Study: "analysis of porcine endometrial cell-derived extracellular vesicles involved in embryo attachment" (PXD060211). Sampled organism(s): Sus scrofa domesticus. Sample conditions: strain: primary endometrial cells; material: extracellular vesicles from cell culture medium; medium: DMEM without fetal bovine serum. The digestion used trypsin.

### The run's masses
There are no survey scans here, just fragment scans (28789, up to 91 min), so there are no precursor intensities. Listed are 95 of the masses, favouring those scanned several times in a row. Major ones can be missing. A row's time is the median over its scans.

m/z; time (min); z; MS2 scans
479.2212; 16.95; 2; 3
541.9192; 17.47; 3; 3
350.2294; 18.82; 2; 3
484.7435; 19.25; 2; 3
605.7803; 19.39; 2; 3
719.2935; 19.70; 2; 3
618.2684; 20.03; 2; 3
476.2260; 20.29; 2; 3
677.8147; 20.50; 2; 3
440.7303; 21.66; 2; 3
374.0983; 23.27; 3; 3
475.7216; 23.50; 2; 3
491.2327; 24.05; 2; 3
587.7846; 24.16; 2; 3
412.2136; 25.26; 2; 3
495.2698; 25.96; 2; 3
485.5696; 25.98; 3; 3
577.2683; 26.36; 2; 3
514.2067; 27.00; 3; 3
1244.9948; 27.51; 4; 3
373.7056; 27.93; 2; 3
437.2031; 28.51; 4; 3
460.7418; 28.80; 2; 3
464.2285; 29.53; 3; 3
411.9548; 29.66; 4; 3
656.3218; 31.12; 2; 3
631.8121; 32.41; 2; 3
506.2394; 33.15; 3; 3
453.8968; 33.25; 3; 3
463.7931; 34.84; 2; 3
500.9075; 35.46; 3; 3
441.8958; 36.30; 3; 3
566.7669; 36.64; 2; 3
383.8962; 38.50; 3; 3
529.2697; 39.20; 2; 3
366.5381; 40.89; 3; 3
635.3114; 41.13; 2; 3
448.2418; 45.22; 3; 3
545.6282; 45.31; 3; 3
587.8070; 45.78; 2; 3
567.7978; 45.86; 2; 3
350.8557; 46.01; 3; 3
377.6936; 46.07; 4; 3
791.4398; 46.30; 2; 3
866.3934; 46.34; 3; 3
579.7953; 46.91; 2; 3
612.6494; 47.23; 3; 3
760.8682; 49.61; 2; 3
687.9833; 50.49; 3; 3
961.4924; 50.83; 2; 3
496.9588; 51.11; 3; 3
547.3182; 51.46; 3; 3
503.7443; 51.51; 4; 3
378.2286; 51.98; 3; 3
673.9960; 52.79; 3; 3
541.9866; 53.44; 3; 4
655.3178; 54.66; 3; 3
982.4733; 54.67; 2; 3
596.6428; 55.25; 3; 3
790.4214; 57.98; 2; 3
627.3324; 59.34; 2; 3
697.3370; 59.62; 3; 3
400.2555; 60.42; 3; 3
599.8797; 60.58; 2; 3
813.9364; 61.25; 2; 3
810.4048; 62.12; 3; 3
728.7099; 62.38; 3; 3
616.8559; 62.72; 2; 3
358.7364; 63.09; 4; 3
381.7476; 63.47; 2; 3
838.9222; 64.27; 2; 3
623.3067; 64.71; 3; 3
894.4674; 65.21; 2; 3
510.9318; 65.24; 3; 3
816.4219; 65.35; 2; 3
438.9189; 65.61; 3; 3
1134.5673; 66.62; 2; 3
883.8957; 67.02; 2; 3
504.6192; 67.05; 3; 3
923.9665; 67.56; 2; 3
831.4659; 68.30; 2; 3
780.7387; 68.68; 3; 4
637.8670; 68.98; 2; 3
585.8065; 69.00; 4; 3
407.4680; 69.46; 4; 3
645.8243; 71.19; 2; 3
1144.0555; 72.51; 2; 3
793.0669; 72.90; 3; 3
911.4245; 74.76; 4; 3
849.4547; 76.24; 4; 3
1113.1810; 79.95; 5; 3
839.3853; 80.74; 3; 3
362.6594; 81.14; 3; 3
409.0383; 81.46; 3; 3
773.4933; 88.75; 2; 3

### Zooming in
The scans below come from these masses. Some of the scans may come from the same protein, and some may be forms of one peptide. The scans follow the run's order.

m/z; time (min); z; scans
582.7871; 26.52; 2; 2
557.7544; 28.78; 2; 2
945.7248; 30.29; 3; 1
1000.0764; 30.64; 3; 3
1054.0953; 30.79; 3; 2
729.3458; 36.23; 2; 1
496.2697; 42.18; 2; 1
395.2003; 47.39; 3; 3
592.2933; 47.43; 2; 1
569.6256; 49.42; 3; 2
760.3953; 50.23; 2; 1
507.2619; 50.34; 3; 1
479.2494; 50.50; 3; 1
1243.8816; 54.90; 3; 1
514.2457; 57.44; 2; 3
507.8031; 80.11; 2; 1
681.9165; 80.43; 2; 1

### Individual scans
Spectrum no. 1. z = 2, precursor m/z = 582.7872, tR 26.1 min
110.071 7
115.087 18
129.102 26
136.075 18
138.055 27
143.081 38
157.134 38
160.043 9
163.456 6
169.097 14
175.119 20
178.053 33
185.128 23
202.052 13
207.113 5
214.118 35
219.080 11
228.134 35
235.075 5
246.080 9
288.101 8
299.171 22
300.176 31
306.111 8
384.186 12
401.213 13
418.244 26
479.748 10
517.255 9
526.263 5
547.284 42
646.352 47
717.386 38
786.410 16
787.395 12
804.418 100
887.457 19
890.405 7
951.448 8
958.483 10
What each peak is:
- y1 +R, 175.119
- y4 +AAT, 418.244
- y5 +E, 547.284
- y6 +V, 646.352
- y7 +A, 717.386
- y8 +S, 804.418
- y9 +M[+15.9949], 951.448
- b2 +AA, 143.081
- b3 +A, 214.118
- y4-17, 401.213
- y8-18, 786.410
- y8-17, 787.395
- y9-64, 887.457
- b5-64, 384.186
- a2, 115.087
- internal-AM[+15.9949], 219.080
- internal-M[+15.9949]S, 235.075
- internal-AM[+15.9949]S-18, 288.101
- internal-AM[+15.9949]S, 306.111
Candidate: AAAM[+15.9949]SAVEAATR
Probability correct: 99%

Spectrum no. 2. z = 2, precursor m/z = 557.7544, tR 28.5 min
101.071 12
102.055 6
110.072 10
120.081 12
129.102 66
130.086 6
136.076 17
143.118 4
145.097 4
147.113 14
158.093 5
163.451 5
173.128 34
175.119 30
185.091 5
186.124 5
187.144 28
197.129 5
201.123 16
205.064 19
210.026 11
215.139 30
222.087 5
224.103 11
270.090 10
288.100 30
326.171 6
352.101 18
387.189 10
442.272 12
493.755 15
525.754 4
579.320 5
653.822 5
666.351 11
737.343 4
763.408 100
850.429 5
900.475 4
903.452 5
What each peak is:
- y1 +R, 175.119
- y5, 579.320
- y6 +S, 666.351
- y7 +P, 763.408
- b2 +M[+15.9949]G, 205.064
- b3 +M[+15.9949], 352.101
- y1-17, 158.093
- b3-64, 288.100
- parent-64^2, 525.754
- imm. Y, 136.076
Candidate: M[+15.9949]GM[+15.9949]PSGLAYR
Probability correct: 99%

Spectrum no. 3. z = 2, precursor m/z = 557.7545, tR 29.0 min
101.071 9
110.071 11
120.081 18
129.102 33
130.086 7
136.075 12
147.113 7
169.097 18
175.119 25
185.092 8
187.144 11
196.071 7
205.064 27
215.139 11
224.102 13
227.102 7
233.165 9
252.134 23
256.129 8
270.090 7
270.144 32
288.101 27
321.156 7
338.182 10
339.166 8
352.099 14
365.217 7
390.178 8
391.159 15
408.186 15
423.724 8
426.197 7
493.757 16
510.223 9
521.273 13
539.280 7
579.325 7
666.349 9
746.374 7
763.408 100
The same precursor as scan 2. Recurring here: that scan's b2, b3, y1, y5 and y7.
What each peak is:
- y1 +R, 175.119
- y2 +Y, 338.182
- y5 +GLA, 579.325
- y7 +PS, 763.408
- b2 +M[+15.9949]G, 205.064
- b3 +M[+15.9949], 352.099
- y2-17, 321.156
- b3-64, 288.101
- imm. Y, 136.075
Candidate: M[+15.9949]GM[+15.9949]PSGLAYR
Probability correct: 99%

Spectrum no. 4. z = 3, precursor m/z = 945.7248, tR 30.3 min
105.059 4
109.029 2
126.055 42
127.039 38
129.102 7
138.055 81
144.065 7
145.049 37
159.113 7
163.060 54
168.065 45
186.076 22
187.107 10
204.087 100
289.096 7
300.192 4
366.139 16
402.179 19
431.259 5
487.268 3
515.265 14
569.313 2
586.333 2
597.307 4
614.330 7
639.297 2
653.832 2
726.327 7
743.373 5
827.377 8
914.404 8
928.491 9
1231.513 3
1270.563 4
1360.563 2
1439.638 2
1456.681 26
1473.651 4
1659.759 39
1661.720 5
What each peak is:
- y5, 639.297
- y6 +S, 726.327
- y7 +T, 827.377
- y8 +S, 914.404
- y11 +LEN, 1270.563
- b2 +SV, 187.107
- b3 +L, 300.192
- y1-18, 129.102
- a2, 159.113
- HexNAc fragment oxonium, 138.055
- HexNAc fragment oxonium, 144.065
- HexNAc-2H2O oxonium, 168.065
- HexNAc-H2O oxonium, 186.076
- HexNAc oxonium, 204.087
- HexHexNAc oxonium, 366.139
- Y0, 1456.681
- Y1, 1659.759
Candidate: SVLEN[+1378.4757]STSYEEAK
Probability correct: 90%

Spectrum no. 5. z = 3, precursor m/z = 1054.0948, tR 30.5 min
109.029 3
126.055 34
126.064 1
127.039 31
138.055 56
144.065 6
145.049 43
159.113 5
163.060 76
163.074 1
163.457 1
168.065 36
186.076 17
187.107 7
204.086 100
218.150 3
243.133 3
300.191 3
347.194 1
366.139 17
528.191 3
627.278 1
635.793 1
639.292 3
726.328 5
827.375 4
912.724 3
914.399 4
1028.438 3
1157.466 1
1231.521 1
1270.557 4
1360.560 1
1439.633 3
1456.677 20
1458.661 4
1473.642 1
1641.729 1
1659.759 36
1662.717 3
What each peak is:
- y2 +AK, 218.150
- y3 +E, 347.194
- y5 +YE, 639.292
- y6 +S, 726.328
- y7 +T, 827.375
- y8 +S, 914.399
- y9 +N, 1028.438
- y11 +LE, 1270.557
- y11^2, 635.793
- b2 +SV, 187.107
- b3 +L, 300.191
- y11-17^2, 627.278
- a2, 159.113
- HexNAc fragment oxonium, 138.055
- HexNAc fragment oxonium, 144.065
- HexNAc-2H2O oxonium, 168.065
- HexNAc-H2O oxonium, 186.076
- HexNAc oxonium, 204.086
- HexHexNAc oxonium, 366.139
- Hex2HexNAc oxonium, 528.191
- Y0, 1456.677
- Y1, 1659.759
- internal-LE, 243.133
Candidate: SVLEN[+1702.5813]STSYEEAK picked at isotope +1
Probability correct: 90%

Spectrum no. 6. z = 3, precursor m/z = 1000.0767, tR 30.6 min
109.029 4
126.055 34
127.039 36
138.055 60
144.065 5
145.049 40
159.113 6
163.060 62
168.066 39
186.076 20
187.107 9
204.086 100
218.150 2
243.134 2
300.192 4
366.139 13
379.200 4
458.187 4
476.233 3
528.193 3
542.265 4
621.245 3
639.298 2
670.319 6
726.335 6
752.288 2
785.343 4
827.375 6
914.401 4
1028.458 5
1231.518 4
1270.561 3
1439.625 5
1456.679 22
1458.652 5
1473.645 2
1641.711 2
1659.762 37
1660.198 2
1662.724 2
What each peak is:
- y2 +AK, 218.150
- y4 +EE, 476.233
- y5 +Y, 639.298
- y6 +S, 726.335
- y7 +T, 827.375
- y8 +S, 914.401
- y9 +N, 1028.458
- y11 +LE, 1270.561
- b2 +SV, 187.107
- b3 +L, 300.192
- a2, 159.113
- HexNAc fragment oxonium, 138.055
- HexNAc fragment oxonium, 144.065
- HexNAc-2H2O oxonium, 168.066
- HexNAc-H2O oxonium, 186.076
- HexNAc oxonium, 204.086
- HexHexNAc oxonium, 366.139
- Hex2HexNAc oxonium, 528.193
- Y0, 1456.679
- Y1, 1659.762
- internal-LE, 243.134
Candidate: SVLEN[+1540.5285]STSYEEAK picked at isotope +1
Probability correct: 90%

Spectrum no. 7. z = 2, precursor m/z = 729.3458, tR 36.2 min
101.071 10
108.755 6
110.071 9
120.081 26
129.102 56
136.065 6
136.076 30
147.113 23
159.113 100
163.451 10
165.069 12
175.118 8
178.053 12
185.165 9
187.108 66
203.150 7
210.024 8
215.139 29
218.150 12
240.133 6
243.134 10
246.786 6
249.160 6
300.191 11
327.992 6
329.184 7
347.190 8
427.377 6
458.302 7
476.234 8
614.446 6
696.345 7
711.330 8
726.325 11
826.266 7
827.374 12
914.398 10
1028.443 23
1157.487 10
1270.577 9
What each peak is:
- y1 +K, 147.113
- y2 +A, 218.150
- y3 +E, 347.190
- y4 +E, 476.234
- y6 +SY, 726.325
- y7 +T, 827.374
- y8 +S, 914.398
- y9 +N, 1028.443
- y10 +E, 1157.487
- y11 +L, 1270.577
- b2 +SV, 187.108
- b3 +L, 300.191
- y1-18, 129.102
- y3-18, 329.184
- a2, 159.113
- internal-LE-28, 215.139
- internal-LE, 243.134
- imm. Y, 136.076
Candidate: SVLENSTSYEEAK picked at isotope +1
Probability correct: 99%

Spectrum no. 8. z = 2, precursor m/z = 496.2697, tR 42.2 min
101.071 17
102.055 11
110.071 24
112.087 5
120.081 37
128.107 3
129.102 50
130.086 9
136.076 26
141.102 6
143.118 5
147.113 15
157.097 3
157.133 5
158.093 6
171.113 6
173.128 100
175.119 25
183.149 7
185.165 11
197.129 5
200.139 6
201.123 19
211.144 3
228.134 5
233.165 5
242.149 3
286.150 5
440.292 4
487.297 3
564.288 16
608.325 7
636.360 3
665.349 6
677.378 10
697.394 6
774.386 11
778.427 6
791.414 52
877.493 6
What each peak is:
- y1 +R, 175.119
- y4 +NFQ, 564.288
- y5 +L, 677.378
- y6 +N, 791.414
- b2 +TV, 201.123
- y1-17, 158.093
- y2-17, 286.150
- y6-17, 774.386
- a2, 173.128
- internal-NL-28, 200.139
- internal-NL, 228.134
- imm. Q, 101.071
- imm. R-17, 112.087
- imm. F, 120.081
Candidate: TVNLNFQR
Probability correct: 98%

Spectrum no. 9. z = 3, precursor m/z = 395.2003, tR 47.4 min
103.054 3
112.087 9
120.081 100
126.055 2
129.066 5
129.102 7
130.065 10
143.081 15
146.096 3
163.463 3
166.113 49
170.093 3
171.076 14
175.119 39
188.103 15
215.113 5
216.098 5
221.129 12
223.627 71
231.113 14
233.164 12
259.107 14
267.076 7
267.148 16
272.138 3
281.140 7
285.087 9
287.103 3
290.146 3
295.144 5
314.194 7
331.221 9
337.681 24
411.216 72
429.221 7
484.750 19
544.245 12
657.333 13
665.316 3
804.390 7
What each peak is:
- y1 +R, 175.119
- y2 +R, 331.221
- y2^2, 166.113
- y3^2 +D, 223.627
- y4^2 +D, 281.140
- y5^2 +L, 337.681
- y6^2 +F, 411.216
- y7^2 +F, 484.750
- b2 +NT, 216.098
- y2-17, 314.194
- y3-17, 429.221
- y3-17^2, 215.113
- y4-17, 544.245
- y4-18^2, 272.138
- y5-17, 657.333
- a2, 188.103
- internal-FF-28, 267.148
- internal-FF, 295.144
- imm. R-17, 112.087
- imm. F, 120.081
Candidate: NTFFLDDRR
Probability correct: 99%

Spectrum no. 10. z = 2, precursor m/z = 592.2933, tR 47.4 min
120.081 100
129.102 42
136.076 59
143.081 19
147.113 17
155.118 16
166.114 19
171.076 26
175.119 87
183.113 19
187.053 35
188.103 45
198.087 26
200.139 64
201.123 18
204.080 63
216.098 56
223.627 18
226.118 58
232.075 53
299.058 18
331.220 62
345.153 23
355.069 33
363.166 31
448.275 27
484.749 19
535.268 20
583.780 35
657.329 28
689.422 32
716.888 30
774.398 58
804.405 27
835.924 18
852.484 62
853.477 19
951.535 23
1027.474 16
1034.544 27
Same neutral mass as scan 9, in a different charge state and at about the same time. Recurring here: that scan's b2, y1, y2 and y7^2.
What each peak is:
- y1 +R, 175.119
- y2 +R, 331.220
- y7^2, 484.749
- b2 +NT, 216.098
- b3 +F, 363.166
- y5-17, 657.329
- y6-17, 804.405
- b2-18, 198.087
- b3-18, 345.153
- a2, 188.103
- parent-17^2, 583.780
- imm. F, 120.081
Candidate: NTFFLDDRR
Probability correct: 90%

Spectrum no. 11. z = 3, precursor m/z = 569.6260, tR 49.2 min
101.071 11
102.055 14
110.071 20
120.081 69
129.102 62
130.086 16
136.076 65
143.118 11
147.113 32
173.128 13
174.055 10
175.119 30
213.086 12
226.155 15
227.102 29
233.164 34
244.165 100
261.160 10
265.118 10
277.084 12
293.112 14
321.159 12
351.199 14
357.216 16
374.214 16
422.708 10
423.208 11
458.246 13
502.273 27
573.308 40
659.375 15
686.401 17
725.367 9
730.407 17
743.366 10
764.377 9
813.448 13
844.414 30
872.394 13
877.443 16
What each peak is:
- y1 +K, 147.113
- y2 +P, 244.165
- y6, 764.377
- b7, 844.414
- b7^2, 422.708
- y1-18, 129.102
- y1-17, 130.086
- y2-18, 226.155
- imm. E, 102.055
- imm. Y, 136.076
- b7^2 isotope, 423.208
Candidate: DRKESLDVYELDPK
Probability correct: 90%

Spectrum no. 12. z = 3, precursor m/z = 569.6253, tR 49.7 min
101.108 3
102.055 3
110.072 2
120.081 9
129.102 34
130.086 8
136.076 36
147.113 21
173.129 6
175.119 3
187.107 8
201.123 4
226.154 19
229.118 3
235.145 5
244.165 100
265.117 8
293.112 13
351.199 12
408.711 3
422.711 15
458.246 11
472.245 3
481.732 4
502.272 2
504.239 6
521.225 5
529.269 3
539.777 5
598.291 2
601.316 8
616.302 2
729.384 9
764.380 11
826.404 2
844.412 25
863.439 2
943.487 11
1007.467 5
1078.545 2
The same precursor as scan 11. The peaks in common include that scan's b7, b7^2, y1, y2 and y6.
What each peak is:
- y1 +K, 147.113
- y2 +P, 244.165
- y5 +ELD, 601.316
- y6 +Y, 764.380
- y7 +V, 863.439
- b4, 529.269
- b5 +S, 616.302
- b6 +L, 729.384
- b7 +D, 844.412
- b7^2, 422.711
- b8 +V, 943.487
- b8^2, 472.245
- y1-18, 129.102
- y1-17, 130.086
- y2-18, 226.154
- b5-18, 598.291
- b7-18, 826.404
- internal-SL-28, 173.129
- internal-SL, 201.123
- internal-LD, 229.118
- internal-YE-28, 265.117
- internal-YE, 293.112
- internal-YELD, 521.225
- imm. K, 101.108
- imm. E, 102.055
- imm. Y, 136.076
Candidate: DRKESLDVYELDPK
Probability correct: 99%

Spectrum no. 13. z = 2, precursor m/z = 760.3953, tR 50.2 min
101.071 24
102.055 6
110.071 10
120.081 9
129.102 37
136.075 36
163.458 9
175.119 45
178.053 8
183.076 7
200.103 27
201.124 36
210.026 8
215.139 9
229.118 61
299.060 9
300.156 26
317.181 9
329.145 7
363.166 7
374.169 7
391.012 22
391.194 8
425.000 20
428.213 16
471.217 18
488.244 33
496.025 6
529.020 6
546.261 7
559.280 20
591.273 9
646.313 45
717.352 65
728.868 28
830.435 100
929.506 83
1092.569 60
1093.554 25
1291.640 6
What each peak is:
- y1 +R, 175.119
- y3 +TD, 391.194
- y4 +P, 488.244
- y5 +A, 559.280
- y6 +S, 646.313
- y7 +A, 717.352
- y8 +L, 830.435
- y9 +V, 929.506
- y10 +Y, 1092.569
- b2 +VE, 229.118
- b3 +A, 300.156
- b4 +Q, 428.213
- b5 +Y, 591.273
- y3-17, 374.169
- y4-17, 471.217
- a2, 201.124
- internal-AQ, 200.103
- internal-EAQ, 329.145
- internal-AQY, 363.166
- imm. Q, 101.071
- imm. E, 102.055
- imm. Y, 136.075
Candidate: VEAQYVLASAPTDR
Probability correct: 99%

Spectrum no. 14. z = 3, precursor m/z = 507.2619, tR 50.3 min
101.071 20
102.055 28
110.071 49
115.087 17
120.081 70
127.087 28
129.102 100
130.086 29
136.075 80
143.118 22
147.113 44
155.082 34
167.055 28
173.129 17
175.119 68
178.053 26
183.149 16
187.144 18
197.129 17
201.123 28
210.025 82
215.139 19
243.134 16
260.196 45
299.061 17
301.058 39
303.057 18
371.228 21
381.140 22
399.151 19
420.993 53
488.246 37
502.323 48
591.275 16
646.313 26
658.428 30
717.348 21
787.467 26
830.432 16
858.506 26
The same neutral mass as scan 13, at another charge and at about the same time. Shared peaks include scan 13's b5, y1, y4, y6, y7 and y8.
What each peak is:
- y1 +R, 175.119
- y4 +PTD, 488.246
- y6 +SA, 646.313
- y7 +A, 717.348
- y8 +L, 830.432
- b5, 591.275
- a2, 201.123
- internal-VLAS, 371.228
- imm. Q, 101.071
- imm. E, 102.055
- imm. Y, 136.075
Candidate: VEAQYVLASAPTDR
Probability correct: 90%

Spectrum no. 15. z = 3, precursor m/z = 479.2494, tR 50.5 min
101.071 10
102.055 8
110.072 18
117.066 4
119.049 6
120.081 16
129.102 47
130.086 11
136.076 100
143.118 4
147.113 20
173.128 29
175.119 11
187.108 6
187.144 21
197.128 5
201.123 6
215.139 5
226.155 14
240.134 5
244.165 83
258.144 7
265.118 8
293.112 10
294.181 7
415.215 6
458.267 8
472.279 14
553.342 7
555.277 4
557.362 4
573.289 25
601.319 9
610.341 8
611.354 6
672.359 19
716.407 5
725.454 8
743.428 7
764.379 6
Relative to scan 12, the neutral mass is about 271.13 Da lighter. Recurring here: that scan's y1, y2, y5 and y6. Moved by the same mass: that scan's b4 to 258.144 (b2 here), b6 to 458.267 (b4 here), b7 to 573.289 (b5 here), b8 to 672.359 (b6 here).
What each peak is:
- y1 +K, 147.113
- y2 +P, 244.165
- y4 +LD, 472.279
- y5 +E, 601.319
- y6 +Y, 764.379
- b2 +KE, 258.144
- b4 +SL, 458.267
- b5 +D, 573.289
- b6 +V, 672.359
- y1-18, 129.102
- y1-17, 130.086
- y2-18, 226.155
- b2-18, 240.134
- b5-18, 555.277
- internal-SL-28, 173.128
- internal-SL, 201.123
- internal-YE-28, 265.118
- internal-YE, 293.112
- imm. E, 102.055
- imm. Y, 136.076
Candidate: KESLDVYELDPK
Probability correct: 99%

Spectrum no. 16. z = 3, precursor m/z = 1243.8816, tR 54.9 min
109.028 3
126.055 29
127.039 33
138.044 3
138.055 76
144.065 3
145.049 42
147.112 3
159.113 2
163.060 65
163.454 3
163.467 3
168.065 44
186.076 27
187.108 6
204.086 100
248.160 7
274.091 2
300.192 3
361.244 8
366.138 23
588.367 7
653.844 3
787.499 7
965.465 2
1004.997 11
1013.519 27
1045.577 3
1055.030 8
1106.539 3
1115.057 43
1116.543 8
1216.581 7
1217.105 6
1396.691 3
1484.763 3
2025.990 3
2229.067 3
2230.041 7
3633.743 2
What each peak is:
- y1 +K, 147.112
- y2 +T, 248.160
- y3 +L, 361.244
- y5 +NI, 588.367
- y7 +AK, 787.499
- y9 +EE, 1045.577
- b2 +SV, 187.108
- b3 +L, 300.192
- a2, 159.113
- HexNAc fragment oxonium, 138.055
- HexNAc fragment oxonium, 144.065
- HexNAc-2H2O oxonium, 168.065
- HexNAc-H2O oxonium, 186.076
- HexNAc oxonium, 204.086
- HexHexNAc oxonium, 366.138
- Y0^2, 1013.519
- Y1^2, 1115.057
- Y2^2, 1216.581
Candidate: SVLEN[+1702.5813]STSYEEAKNILTK picked at isotope +1
Probability correct: 90%

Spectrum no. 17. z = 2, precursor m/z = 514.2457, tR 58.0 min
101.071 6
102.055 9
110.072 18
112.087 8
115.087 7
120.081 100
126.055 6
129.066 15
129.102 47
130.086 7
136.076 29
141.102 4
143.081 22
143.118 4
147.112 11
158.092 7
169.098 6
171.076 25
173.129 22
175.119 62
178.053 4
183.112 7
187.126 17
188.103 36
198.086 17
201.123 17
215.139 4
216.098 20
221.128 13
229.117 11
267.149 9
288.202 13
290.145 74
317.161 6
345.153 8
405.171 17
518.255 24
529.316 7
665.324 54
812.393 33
What each peak is:
- y1 +R, 175.119
- y2 +D, 290.145
- y3 +D, 405.171
- y4 +L, 518.255
- y5 +F, 665.324
- y6 +F, 812.393
- b2 +NT, 216.098
- y1-17, 158.092
- b2-18, 198.086
- b3-18, 345.153
- a2, 188.103
- internal-LD-28, 201.123
- internal-LD, 229.117
- imm. R-17, 112.087
- imm. F, 120.081
Candidate: NTFFLDDR
Probability correct: 99%

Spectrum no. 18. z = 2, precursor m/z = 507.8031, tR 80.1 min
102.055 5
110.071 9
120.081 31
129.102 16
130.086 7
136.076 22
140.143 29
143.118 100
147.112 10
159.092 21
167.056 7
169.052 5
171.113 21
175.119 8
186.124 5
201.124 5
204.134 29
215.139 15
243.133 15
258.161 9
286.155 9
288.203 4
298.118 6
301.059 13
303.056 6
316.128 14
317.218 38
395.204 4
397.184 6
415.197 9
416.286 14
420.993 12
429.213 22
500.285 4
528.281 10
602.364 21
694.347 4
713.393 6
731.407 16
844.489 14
What each peak is:
- y1 +K, 147.112
- y2 +G, 204.134
- y3 +L, 317.218
- y4 +V, 416.286
- y5 +W, 602.364
- y6 +E, 731.407
- y7 +L, 844.489
- b2 +GI, 171.113
- y1-18, 129.102
- y1-17, 130.086
- y2-18, 186.124
- y6-18, 713.393
- a2, 143.118
- internal-LE-28, 215.139
- internal-LE, 243.133
- internal-WV-28, 258.161
- internal-WV, 286.155
- internal-EW-18, 298.118
- internal-EW, 316.128
- internal-EWV-18, 397.184
- internal-EWV, 415.197
- internal-LEW, 429.213
- internal-LEWV, 528.281
- imm. E, 102.055
- imm. W, 159.092
Candidate: GILEWVLGK
Probability correct: 99%

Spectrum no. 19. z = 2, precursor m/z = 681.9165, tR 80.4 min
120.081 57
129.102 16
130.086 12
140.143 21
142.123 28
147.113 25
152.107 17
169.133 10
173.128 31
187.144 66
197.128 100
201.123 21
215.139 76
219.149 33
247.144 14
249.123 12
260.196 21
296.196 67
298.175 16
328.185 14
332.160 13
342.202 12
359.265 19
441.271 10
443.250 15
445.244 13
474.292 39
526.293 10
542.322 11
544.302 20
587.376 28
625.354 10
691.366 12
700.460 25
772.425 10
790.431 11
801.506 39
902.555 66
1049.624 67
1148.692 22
What each peak is:
- y1 +K, 147.113
- y2 +I, 260.196
- y3 +V, 359.265
- y4 +D, 474.292
- y5 +I, 587.376
- y6 +L, 700.460
- y7 +T, 801.506
- y8 +T, 902.555
- y9 +F, 1049.624
- y10 +V, 1148.692
- b2 +LT, 215.139
- y1-18, 129.102
- y1-17, 130.086
- b2-18, 197.128
- b3-18, 296.196
- a2, 187.144
- internal-TV-28, 173.128
- internal-TV, 201.123
- internal-VF-28, 219.149
- internal-VF, 247.144
- internal-FT, 249.123
- internal-IDV, 328.185
- internal-LID, 342.202
- internal-LIDV, 441.271
- internal-TLID, 443.250
- imm. F, 120.081
Candidate: LTVFTTLIDVIK
Probability correct: 99%

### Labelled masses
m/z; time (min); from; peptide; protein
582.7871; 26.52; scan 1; AAAM[+15.9949]SAVEAATR; PYCR3
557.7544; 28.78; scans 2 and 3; M[+15.9949]GM[+15.9949]PSGLAYR; PYCR3
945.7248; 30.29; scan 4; SVLEN[+1378.4757]STSYEEAK; FRG1
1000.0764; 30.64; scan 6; SVLEN[+1540.5285]STSYEEAK picked at isotope +1; FRG1
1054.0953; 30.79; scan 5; SVLEN[+1702.5813]STSYEEAK picked at isotope +1; FRG1
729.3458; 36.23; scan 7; SVLENSTSYEEAK picked at isotope +1; FRG1
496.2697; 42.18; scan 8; TVNLNFQR; FRG1
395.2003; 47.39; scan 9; NTFFLDDRR; FRG1
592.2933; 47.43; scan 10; NTFFLDDRR; FRG1
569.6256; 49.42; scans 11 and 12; DRKESLDVYELDPK; FRG1
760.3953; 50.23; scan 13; VEAQYVLASAPTDR; PYCR3
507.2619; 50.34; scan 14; VEAQYVLASAPTDR; PYCR3
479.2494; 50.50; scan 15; KESLDVYELDPK; FRG1
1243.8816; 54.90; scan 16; SVLEN[+1702.5813]STSYEEAKNILTK picked at isotope +1; FRG1
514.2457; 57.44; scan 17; NTFFLDDR; FRG1
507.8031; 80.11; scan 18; GILEWVLGK; FRG1
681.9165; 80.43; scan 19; LTVFTTLIDVIK; FRG1

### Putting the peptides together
- Scans 1, 2, 3, 13 and 14: 3 peptides of Pyrroline-5-carboxylate reductase (PYCR3, A0A8D0PAM0). These scans cover residues 34-47, 204-213 and 261-272 of its 279 residues.
- Scans 4, 5, 6, 7, 8, 9, 10, 11, 12, 15, 16, 17, 18 and 19: 9 peptides of Acid ceramidase (FRG1, A0A8D0NXU0). These scans cover residues 314-321, 363-371, 383-400, 425-438, 454-462 and 495-506 of its 523 residues.